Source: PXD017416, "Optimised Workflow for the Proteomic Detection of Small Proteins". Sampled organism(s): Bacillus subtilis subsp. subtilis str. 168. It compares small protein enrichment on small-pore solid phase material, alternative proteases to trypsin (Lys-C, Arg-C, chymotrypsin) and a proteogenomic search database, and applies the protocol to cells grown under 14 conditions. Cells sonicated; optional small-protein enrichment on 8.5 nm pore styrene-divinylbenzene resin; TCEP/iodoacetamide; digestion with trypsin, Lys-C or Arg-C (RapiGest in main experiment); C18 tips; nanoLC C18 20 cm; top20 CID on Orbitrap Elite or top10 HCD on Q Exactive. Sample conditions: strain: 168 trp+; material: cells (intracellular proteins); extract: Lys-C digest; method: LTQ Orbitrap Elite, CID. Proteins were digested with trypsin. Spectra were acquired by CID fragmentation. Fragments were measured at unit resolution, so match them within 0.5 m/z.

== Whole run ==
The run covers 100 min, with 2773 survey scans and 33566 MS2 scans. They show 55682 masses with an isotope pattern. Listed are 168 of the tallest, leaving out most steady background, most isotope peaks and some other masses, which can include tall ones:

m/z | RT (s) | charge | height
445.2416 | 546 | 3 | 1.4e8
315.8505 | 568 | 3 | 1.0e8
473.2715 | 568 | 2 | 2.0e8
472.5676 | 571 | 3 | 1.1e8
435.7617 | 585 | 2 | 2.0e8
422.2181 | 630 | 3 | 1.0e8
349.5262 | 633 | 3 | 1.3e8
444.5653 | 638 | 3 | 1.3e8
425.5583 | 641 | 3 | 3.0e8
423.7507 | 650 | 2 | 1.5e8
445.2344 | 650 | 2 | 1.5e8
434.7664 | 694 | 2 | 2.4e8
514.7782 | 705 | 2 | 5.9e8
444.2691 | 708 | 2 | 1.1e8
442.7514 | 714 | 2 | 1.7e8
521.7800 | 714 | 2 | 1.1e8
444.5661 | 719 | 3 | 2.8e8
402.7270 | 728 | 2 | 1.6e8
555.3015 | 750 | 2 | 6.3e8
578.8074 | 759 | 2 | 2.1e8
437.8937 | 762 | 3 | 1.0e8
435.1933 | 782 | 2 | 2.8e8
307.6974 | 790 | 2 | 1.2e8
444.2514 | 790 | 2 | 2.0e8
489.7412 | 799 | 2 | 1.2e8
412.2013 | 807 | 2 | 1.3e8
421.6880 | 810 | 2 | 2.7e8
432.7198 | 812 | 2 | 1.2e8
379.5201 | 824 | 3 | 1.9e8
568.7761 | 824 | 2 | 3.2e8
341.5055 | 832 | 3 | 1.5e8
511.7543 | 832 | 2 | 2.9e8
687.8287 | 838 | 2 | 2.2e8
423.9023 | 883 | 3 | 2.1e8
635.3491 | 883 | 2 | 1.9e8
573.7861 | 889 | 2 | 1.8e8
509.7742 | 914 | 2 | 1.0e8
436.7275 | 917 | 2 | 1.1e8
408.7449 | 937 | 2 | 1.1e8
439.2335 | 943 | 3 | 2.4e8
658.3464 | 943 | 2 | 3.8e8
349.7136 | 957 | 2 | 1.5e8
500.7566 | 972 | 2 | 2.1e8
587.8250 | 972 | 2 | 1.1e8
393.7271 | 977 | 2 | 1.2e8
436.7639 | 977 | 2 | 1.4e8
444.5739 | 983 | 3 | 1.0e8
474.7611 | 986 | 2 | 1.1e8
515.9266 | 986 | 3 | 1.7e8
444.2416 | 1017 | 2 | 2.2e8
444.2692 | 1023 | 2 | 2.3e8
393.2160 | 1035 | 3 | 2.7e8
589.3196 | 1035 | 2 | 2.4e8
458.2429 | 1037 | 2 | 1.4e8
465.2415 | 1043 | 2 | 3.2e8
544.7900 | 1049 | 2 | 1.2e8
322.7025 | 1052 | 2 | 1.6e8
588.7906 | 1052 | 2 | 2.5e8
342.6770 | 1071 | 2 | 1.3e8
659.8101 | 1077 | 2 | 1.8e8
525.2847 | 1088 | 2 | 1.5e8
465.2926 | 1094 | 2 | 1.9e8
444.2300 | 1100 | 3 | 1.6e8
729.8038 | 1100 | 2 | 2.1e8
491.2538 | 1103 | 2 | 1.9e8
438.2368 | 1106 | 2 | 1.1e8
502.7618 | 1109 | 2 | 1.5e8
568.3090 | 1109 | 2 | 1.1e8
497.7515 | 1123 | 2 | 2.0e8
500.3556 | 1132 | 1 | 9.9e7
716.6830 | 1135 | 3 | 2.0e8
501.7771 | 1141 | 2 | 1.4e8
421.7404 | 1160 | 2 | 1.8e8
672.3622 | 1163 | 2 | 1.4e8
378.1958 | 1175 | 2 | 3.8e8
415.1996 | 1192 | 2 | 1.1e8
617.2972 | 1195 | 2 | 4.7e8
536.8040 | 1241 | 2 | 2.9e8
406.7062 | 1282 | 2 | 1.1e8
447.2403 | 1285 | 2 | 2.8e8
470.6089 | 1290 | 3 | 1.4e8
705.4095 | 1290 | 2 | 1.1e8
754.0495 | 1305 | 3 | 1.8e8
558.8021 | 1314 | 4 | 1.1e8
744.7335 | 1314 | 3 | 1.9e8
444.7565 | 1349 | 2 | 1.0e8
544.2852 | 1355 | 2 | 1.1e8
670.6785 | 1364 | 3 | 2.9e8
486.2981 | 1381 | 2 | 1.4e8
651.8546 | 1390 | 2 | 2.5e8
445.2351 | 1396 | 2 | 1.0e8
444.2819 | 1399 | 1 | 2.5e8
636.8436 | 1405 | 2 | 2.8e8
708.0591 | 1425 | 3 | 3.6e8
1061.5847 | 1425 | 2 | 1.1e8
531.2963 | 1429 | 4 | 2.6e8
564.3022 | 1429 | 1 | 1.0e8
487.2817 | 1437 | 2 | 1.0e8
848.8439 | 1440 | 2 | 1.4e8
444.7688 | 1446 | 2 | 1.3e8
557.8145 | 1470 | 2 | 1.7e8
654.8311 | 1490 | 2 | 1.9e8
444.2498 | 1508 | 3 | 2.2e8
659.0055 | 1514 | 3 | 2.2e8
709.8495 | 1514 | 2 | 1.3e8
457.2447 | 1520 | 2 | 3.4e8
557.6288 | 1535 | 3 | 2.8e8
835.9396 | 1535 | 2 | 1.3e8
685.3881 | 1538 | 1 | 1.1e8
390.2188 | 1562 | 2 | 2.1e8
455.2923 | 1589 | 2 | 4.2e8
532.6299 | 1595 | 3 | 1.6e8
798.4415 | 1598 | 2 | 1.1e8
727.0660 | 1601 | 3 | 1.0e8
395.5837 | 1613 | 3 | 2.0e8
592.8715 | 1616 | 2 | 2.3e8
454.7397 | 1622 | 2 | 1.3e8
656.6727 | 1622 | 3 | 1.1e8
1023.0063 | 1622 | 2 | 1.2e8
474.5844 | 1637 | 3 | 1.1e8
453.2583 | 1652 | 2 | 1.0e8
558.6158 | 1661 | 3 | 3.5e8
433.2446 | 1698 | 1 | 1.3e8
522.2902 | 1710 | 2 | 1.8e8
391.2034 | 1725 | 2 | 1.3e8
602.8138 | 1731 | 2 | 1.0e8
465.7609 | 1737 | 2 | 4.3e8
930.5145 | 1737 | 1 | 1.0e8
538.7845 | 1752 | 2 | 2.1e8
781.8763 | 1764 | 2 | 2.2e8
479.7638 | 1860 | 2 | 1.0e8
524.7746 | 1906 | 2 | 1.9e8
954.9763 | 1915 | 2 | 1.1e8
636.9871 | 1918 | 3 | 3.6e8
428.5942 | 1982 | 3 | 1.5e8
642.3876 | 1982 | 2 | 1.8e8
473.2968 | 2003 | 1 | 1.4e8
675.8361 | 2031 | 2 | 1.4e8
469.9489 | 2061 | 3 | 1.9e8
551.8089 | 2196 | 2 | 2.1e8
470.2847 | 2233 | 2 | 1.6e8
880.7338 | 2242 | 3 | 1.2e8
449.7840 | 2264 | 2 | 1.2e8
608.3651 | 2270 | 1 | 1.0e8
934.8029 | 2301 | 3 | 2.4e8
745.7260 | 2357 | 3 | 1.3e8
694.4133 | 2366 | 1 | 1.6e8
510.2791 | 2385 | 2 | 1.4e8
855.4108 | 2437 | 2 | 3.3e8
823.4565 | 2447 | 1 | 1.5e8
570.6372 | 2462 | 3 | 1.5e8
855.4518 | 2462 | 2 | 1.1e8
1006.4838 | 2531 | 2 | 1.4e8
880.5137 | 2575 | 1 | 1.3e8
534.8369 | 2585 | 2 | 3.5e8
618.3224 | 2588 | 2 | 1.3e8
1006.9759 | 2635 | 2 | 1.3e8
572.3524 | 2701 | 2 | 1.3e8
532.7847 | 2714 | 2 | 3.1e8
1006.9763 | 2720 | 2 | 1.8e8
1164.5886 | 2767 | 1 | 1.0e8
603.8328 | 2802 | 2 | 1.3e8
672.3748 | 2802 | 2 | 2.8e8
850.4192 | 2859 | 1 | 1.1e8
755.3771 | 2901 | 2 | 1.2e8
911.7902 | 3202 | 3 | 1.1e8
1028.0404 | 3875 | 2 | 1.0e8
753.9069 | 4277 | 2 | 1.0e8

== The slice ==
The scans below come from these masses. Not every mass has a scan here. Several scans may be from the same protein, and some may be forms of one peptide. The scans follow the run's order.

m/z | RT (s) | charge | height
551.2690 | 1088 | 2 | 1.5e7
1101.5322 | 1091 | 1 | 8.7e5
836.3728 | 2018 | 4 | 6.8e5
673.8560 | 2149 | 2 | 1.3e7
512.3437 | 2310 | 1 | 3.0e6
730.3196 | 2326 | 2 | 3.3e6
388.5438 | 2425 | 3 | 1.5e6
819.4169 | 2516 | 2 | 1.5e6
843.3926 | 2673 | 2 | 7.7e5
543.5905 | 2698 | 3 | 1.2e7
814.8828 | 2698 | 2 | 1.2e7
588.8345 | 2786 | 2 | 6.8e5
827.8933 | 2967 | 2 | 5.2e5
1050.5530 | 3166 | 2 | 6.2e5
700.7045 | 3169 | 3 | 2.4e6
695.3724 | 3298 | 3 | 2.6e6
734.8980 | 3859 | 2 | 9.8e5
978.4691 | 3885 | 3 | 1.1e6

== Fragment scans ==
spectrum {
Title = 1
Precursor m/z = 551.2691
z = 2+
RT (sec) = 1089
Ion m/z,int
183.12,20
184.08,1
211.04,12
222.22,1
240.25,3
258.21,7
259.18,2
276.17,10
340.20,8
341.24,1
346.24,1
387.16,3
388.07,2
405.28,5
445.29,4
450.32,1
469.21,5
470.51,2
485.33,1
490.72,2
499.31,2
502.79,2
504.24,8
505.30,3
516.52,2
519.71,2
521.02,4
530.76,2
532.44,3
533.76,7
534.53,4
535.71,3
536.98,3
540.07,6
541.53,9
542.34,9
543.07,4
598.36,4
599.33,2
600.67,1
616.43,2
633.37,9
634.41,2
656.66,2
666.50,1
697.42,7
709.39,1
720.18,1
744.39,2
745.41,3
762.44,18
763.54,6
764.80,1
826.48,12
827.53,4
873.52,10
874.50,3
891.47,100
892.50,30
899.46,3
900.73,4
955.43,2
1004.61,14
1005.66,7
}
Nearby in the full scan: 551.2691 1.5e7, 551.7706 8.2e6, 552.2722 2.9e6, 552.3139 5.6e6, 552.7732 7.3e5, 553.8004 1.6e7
Sequence: PIEEEVEEK (0.99)
Fragment annotation: y2 +EK (276.17), y3 +E (405.28), y4 +V (504.24), y5 +E (633.37), y6 +E (762.44), y7 +E (891.47), y8 +I (1004.61), b2 +PI (211.04), b3 +E (340.20), b4 +E (469.21), b5 +E (598.36), b6 +V (697.42), b7 +E (826.48), b8 +E (955.43), y2-H2O (258.21), y3-H2O (387.16), y5-NH3 (616.43), y6-H2O (744.39), y6-NH3 (745.41), y7-H2O (873.52), a2 (183.12), precursor-H2O 2+ (542.34), y4 iso1 (505.30), y5 iso1 (634.41), y6 iso1 (763.54), b7 iso1 (827.53), y7 iso1 (892.50), y8 iso1 (1005.66)

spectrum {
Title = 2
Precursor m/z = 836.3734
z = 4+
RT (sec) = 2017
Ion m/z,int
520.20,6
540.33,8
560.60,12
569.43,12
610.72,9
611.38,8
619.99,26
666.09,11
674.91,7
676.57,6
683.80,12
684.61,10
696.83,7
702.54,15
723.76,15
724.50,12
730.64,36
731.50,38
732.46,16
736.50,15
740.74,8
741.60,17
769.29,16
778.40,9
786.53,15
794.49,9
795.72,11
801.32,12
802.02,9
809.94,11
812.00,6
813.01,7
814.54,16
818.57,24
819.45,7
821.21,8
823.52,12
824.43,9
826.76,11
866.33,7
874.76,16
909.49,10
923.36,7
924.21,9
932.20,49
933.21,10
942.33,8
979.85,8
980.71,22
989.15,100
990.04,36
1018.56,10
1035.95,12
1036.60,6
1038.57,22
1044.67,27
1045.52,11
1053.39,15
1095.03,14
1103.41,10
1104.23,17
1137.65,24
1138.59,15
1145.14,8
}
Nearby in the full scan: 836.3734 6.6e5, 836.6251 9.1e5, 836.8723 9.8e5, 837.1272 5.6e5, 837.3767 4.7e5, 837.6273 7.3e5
Sequence: SLNRM[Oxidation]QYEVTQNN[Deamidated]GTEPPFQNEYWDHK (0.35); alternatively SLNRM[Oxidation]QYEVTQNNGTEPPFQ[Deamidated]NEYWDHK (0.30); alternatively SLNRM[Oxidation]QYEVTQNNGTEPPFQN[Deamidated]EYWDHK (0.30)
The doubt is over which residue is modified.
Fragment annotation for the first candidate: y15 2+ (932.20), y16 2+ +N (989.15), b7 (909.49), b8 +E (1038.57), b9 +V (1137.65), b9 2+ (569.43), b10 2+ +T (619.99), b11 2+ +Q (683.80), y18 2+ or b19-H2O 2+ (1103.41), b9 iso1 (1138.59)

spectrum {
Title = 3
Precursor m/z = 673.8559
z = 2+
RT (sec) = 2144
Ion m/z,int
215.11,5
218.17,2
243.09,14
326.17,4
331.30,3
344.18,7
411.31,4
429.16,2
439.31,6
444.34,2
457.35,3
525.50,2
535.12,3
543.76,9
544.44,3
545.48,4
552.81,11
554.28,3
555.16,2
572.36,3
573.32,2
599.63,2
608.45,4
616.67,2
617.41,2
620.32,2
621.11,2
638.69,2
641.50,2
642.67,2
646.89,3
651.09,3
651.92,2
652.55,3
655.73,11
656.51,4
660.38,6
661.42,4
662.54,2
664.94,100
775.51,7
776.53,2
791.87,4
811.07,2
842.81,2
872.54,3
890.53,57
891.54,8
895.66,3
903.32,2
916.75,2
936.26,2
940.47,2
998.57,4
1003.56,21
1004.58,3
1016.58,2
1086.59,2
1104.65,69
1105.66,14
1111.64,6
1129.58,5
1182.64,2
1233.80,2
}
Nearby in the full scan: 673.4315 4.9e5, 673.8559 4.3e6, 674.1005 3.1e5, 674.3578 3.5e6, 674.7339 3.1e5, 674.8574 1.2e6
Sequence: IETIDDDTLIAK (0.99)
Fragment annotation: y2 +AK (218.17), y3 +I (331.30), y4 +L (444.34), y5 +T (545.48), y6 +D (660.38), y7 +D (775.51), y8 +D (890.53), y9 +I (1003.56), y10 +T (1104.65), y10 2+ (552.81), y11 +E (1233.80), y11 2+ (617.41), b2 +IE (243.09), b3 +T (344.18), b4 +I (457.35), b5 +D (572.36), b8 +DDT (903.32), b9 +L (1016.58), b10 +I (1129.58), y8-H2O (872.54), y10-H2O (1086.59), y10-H2O 2+ (543.76), b3-H2O (326.17), b4-H2O (439.31), b5-H2O (554.28), b9-H2O (998.57), b10-H2O (1111.64), b11-H2O (1182.64), a2 (215.11), precursor-H2O 2+ (664.94), y7 iso1 (776.53), y8 iso1 (891.54), y9 iso1 (1004.58), y10 iso1 (1105.66)

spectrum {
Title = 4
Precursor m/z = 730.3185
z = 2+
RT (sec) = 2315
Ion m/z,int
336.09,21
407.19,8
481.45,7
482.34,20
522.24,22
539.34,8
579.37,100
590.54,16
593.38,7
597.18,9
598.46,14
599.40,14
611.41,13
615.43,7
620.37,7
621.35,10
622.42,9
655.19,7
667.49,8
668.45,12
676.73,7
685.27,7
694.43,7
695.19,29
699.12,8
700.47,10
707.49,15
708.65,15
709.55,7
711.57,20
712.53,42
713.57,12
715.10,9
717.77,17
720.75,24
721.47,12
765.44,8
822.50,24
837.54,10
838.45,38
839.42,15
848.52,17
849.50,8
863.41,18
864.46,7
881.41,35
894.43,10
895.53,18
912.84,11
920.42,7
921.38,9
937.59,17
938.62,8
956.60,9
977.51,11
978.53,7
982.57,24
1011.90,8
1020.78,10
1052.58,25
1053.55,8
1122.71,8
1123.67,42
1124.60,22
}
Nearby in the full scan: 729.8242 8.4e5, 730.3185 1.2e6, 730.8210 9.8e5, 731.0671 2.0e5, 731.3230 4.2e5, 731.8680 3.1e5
Sequence: FDSQC[Carbamidomethyl]GWPSFTK (0.99)
Fragment annotation: y4 (482.34), y5 +P (579.37), y6 +W (765.44), y7 +G (822.50), y8 +C[Carbamidomethyl] (982.57), y10 2+ +SQ (599.40), b6 (695.19), b7 +W (881.41), b5-H2O (620.37), b5-NH3 (621.35), b7-H2O (863.41), precursor-H2O 2+ (721.47)

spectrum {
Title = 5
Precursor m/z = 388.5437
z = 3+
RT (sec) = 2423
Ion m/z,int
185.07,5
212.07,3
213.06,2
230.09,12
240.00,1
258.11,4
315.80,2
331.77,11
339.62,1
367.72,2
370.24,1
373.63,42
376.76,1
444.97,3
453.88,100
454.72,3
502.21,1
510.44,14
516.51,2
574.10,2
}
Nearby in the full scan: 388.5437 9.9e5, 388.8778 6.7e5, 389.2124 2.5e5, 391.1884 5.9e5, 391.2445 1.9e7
Sequence: EKISGM[Oxidation]NLQK (0.40); alternatively something else (0.60)
Fragment annotation: y8 2+ (453.88), b6 2+ (331.77), a2 or b4 2+ (230.09)

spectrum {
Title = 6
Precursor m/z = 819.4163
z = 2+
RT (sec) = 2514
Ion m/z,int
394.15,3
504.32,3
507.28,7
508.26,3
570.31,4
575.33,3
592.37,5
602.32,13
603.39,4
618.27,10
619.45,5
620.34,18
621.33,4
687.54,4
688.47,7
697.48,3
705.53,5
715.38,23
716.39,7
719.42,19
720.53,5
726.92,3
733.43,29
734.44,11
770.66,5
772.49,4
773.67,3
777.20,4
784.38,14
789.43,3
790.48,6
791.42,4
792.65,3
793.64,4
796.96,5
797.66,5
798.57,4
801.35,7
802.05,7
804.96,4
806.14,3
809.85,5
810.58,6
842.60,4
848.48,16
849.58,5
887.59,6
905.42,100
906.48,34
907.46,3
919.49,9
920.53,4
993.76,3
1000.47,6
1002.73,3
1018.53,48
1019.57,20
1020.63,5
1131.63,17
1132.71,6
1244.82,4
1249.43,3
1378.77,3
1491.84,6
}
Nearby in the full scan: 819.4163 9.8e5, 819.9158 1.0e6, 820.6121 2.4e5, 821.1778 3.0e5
Sequence: YTELLLGETNDELK (0.99)
Fragment annotation: y4 (504.32), y5 +N (618.27), y6 +T (719.42), y7 +E (848.48), y8 +G (905.42), y9 +L (1018.53), y10 +L (1131.63), y11 +L (1244.82), y12 2+ +E (687.54), b3 +YTE (394.15), b4 +L (507.28), b5 +L (620.34), b6 +L (733.43), b7 +G (790.48), b8 +E (919.49), b12 (1378.77), b13 +L (1491.84), y9-H2O (1000.47), b5-H2O (602.32), b6-H2O (715.38), b7-H2O (772.49), a5 (592.37), a6 (705.53), precursor-H2O 2+ (810.58), b4 iso1 (508.26), b5-H2O iso1 (603.39), y5 iso1 (619.45), b5 iso1 (621.33), y6 iso1 (720.53), b6 iso1 (734.44), y7 iso1 (849.58), y8 iso1 (906.48), b8 iso1 (920.53), y9 iso1 (1019.57), y10 iso1 (1132.71)

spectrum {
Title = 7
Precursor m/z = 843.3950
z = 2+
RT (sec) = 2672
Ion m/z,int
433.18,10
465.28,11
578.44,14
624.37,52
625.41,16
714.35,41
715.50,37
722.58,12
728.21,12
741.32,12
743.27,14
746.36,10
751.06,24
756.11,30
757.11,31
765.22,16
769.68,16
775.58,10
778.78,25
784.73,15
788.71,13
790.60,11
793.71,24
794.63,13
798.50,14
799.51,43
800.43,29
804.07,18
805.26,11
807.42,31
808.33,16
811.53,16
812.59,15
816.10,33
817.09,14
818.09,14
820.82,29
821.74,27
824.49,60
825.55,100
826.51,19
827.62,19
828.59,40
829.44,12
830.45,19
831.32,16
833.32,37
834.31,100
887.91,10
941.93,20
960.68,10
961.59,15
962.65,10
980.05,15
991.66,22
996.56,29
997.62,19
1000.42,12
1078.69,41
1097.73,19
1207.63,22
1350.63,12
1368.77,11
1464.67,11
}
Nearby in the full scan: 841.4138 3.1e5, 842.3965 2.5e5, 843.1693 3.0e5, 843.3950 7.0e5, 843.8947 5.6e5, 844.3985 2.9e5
Sequence: unknown

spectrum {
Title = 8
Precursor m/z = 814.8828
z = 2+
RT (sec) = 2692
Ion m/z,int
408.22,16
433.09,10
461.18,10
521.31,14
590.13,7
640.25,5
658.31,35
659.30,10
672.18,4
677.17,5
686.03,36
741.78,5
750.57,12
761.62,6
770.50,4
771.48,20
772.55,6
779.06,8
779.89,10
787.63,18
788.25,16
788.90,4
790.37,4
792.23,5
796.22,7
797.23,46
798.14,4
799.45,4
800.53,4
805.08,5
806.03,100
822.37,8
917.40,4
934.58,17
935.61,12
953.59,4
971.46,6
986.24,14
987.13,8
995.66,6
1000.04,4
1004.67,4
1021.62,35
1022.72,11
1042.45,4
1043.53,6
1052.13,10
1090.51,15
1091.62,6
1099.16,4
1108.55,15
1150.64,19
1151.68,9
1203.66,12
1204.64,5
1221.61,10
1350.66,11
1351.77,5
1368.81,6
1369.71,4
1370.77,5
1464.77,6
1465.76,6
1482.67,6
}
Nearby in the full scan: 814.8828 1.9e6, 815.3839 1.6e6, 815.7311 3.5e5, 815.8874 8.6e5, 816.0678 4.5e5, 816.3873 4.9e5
Sequence: EEGYESYLHLFNK (0.99)
Fragment annotation: y3 +FNK (408.22), y4 +L (521.31), y5 +H (658.31), y6 +L (771.48), y7 +Y (934.58), y8 +S (1021.62), y9 +E (1150.64), y11 +GY (1370.77), y11 2+ (686.03), y12 2+ +E (750.57), b8 (971.46), b9 +H (1108.55), b10 +L (1221.61), b11 +F (1368.81), b12 +N (1482.67), y8-NH3 (1004.67), b4-H2O (461.18), b5-H2O (590.13), b9-H2O (1090.51), b10-H2O (1203.66), b11-H2O (1350.66), b12-H2O (1464.77), b12-NH3 (1465.76), precursor-H2O 2+ (806.03), y5 iso1 (659.30), y6 iso1 (772.55), y7 iso1 (935.61), y8 iso1 (1022.72), b9-H2O iso1 (1091.62), y9 iso1 (1151.68), b10-H2O iso1 (1204.64), b11-H2O iso1 (1351.77), b11 iso1 (1369.71)

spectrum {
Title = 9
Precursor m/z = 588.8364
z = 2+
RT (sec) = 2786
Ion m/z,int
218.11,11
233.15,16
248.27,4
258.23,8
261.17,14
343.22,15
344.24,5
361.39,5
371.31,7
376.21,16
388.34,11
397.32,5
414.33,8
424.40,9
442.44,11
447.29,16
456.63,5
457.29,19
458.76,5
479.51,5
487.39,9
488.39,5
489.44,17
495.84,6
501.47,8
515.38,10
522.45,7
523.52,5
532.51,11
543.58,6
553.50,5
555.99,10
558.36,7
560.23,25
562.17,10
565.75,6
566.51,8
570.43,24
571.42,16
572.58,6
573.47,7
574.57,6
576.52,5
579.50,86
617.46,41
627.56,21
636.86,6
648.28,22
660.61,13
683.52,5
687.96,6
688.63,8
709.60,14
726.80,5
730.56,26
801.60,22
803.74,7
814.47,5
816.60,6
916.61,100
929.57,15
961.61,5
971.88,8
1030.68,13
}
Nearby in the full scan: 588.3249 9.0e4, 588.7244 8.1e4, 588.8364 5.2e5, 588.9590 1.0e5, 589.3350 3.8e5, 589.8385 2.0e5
Sequence: FLDAIQQLTK (0.99)
Fragment annotation: y2 +TK (248.27), y3 +L (361.39), y4 +Q (489.44), y5 +Q (617.46), y6 +I (730.56), y7 +A (801.60), y8 +D (916.61), y9 2+ +L (515.38), b2 +FL (261.17), b3 +D (376.21), b4 +A (447.29), b7 +IQQ (816.60), b8 +L (929.57), b9 +T (1030.68), a2 (233.15), precursor-H2O 2+ (579.50)

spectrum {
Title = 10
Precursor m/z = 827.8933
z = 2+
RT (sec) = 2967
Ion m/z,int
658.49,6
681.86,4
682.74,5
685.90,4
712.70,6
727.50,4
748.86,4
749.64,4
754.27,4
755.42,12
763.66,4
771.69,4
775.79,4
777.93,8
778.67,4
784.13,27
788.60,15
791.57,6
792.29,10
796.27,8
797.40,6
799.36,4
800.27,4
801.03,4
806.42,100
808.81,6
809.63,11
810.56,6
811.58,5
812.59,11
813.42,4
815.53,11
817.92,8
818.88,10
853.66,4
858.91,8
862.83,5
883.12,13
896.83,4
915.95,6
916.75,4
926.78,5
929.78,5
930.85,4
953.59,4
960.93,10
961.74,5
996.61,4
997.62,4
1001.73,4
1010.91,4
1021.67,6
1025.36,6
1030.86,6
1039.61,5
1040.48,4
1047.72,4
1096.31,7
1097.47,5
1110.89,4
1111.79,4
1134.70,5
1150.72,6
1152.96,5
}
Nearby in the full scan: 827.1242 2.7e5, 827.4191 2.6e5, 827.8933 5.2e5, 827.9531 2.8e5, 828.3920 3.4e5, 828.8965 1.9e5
Sequence: [Delta:H(2)C(2)]-EEGYESYLHLFNK (0.30); alternatively something else (0.70)
Fragment annotation: y5 (658.49), precursor-H2O 2+ (818.88)

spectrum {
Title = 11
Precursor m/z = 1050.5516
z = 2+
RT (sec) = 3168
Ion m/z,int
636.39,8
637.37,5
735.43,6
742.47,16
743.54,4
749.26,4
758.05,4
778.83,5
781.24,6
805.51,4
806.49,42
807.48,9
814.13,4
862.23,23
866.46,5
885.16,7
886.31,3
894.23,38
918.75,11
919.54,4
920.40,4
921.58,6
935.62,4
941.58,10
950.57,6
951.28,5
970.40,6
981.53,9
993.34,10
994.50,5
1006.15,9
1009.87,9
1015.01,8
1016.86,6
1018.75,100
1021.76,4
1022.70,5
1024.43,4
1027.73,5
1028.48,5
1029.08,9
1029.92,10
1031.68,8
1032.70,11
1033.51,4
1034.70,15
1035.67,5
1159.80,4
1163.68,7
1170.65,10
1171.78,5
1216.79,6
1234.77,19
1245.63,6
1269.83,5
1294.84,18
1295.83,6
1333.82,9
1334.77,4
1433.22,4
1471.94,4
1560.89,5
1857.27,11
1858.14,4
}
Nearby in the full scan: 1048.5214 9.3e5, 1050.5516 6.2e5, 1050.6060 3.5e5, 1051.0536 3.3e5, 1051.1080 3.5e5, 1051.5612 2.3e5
Sequence: ISLPENLVAELDGVAM[Oxidation]REK (0.99)
Fragment annotation: y7 (806.49), y8 +D (921.58), y9 +L (1034.70), y10 +E (1163.68), y11 +A (1234.77), y12 +V (1333.82), y14 +NL (1560.89), y14 2+ (781.24), y16 2+ +PE (894.23), y17 2+ +L (950.57), b12 (1294.84), y11-H2O (1216.79), y17-H2O 2+ (941.58), b6-H2O (636.39), y7 iso1 (807.48), y9 iso1 (1035.67), b12 iso1 (1295.83)

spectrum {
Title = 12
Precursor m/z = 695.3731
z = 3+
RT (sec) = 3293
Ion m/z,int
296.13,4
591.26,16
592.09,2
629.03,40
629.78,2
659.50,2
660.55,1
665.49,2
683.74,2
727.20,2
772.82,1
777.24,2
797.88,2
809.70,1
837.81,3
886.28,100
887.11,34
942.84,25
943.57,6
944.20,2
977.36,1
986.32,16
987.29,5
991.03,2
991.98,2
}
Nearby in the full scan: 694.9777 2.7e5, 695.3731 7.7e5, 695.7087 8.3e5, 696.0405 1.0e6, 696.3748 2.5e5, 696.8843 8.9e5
Sequence: ISLPENLVAELDGVAMREK (0.90)
Fragment annotation: y15 2+ (837.81), y16 2+ +P (886.28), y16 3+ (591.26), y17 2+ +L (942.84), y17 3+ (629.03), y18 2+ +S (986.32), b3-H2O (296.13)

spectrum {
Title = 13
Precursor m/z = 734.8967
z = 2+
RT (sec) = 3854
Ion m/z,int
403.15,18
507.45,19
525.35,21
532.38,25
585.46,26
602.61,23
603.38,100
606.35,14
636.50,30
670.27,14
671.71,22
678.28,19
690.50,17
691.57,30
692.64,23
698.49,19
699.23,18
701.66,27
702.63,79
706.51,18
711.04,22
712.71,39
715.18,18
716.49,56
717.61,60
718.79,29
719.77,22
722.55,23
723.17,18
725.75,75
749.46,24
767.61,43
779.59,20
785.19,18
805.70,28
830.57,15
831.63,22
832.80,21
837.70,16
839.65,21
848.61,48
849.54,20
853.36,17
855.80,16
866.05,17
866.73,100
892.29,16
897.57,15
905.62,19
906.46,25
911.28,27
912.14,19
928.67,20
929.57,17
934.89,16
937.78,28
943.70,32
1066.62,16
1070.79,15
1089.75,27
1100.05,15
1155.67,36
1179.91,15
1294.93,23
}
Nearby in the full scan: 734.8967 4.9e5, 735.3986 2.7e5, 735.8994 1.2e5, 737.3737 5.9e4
Compared with scan 11, this peptide measures about 631.31 Da lighter. The peaks in common include that scan's b12. Moved by the same mass: that scan's y10 to 532.38 (y5 here), y11 to 603.38 (y6 here), y12 to 702.63 (y7 here).
Sequence: ISLPENLVAELDGV (0.99)
Fragment annotation: y5 (532.38), y6 +A (603.38), y7 +V (702.63), y11 (1155.67), b7 (767.61), b8 +V (866.73), b9 +A (937.78), b10 +E (1066.62), b11 +L (1179.91), b12 +D (1294.93), y6-H2O (585.46), b6-H2O (636.50), b8-H2O (848.61), precursor-H2O 2+ (725.75), b8-H2O iso1 (849.54)

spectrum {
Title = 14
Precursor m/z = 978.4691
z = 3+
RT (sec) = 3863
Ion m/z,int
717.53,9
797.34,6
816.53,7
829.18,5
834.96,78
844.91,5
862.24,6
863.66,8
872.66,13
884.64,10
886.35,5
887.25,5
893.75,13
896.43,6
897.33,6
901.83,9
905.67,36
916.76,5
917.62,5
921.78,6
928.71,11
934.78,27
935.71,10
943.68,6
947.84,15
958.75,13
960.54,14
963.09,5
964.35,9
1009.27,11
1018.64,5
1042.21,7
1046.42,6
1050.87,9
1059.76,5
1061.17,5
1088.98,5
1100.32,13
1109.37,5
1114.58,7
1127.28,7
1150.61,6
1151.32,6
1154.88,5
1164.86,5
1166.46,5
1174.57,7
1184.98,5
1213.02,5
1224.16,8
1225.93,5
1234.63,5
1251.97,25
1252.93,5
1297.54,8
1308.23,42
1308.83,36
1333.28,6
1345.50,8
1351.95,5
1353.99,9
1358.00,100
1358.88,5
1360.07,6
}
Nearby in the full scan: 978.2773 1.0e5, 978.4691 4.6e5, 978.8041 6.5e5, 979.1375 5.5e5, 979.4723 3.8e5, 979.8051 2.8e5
Sequence: INLNISSEAHFAEC[Carbamidomethyl]EAETTVERLVSGG (0.90)
Fragment annotation: y7 (717.53), y8 +V (816.53), y10 +TT (1018.64), y25 2+ (1353.99), b16 2+ (893.75), b17 2+ +E (958.75), b18 2+ +T (1009.27), b22 2+ (1251.97), b22 3+ (834.96), b23 2+ +L (1308.23), b23 3+ (872.66), b24 2+ +V (1358.00), b24 3+ (905.67), b25 3+ or y26-H2O 3+ (934.78), b19-H2O 2+ or b19-NH3 2+ (1050.87)

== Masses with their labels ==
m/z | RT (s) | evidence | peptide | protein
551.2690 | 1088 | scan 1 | PIEEEVEEK | msrB
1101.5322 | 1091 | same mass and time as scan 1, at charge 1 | PIEEEVEEK | msrB
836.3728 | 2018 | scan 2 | SLNRM[Oxidation]QYEVTQNN[Deamidated]GTEPPFQNEYWDHK (site uncertain) | msrB
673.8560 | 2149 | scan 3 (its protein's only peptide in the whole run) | IETIDDDTLIAK | ylaI (rests on one peptide)
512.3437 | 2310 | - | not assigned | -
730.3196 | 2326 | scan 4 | FDSQC[Carbamidomethyl]GWPSFTK | msrB
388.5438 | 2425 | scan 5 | EKISGM[Oxidation]NLQK (only a guess) | ymfM, if the peptide is right
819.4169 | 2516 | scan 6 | YTELLLGETNDELK | yusU
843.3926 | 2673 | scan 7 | not assigned | -
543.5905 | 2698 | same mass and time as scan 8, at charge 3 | EEGYESYLHLFNK | msrB
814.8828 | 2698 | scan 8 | EEGYESYLHLFNK | msrB
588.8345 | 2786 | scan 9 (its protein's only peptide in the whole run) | FLDAIQQLTK | yonU (rests on one peptide)
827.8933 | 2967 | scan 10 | [Delta:H(2)C(2)]-EEGYESYLHLFNK (only a guess) | msrB, if the peptide is right
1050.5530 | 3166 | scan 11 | ISLPENLVAELDGVAM[Oxidation]REK | ndoAI
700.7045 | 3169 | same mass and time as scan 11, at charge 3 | ISLPENLVAELDGVAM[Oxidation]REK | ndoAI
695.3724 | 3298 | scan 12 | ISLPENLVAELDGVAMREK | ndoAI
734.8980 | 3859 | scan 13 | ISLPENLVAELDGV | ndoAI
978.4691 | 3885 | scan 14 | INLNISSEAHFAEC[Carbamidomethyl]EAETTVERLVSGG | ndoAI

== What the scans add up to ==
- Scans 1, 2, 4 and 8: 4 peptides of Peptide methionine sulfoxide reductase MsrB (msrB, P54155). These scans cover residues 11-37, 58-78 and 131-143 of its 143 residues. Scan 10 may belong here too.
- Scans 11, 12, 13 and 14: 3 peptides of Antitoxin EndoAI (ndoAI, P96621). These scans cover residues 12-30 and 67-93 of its 93 residues.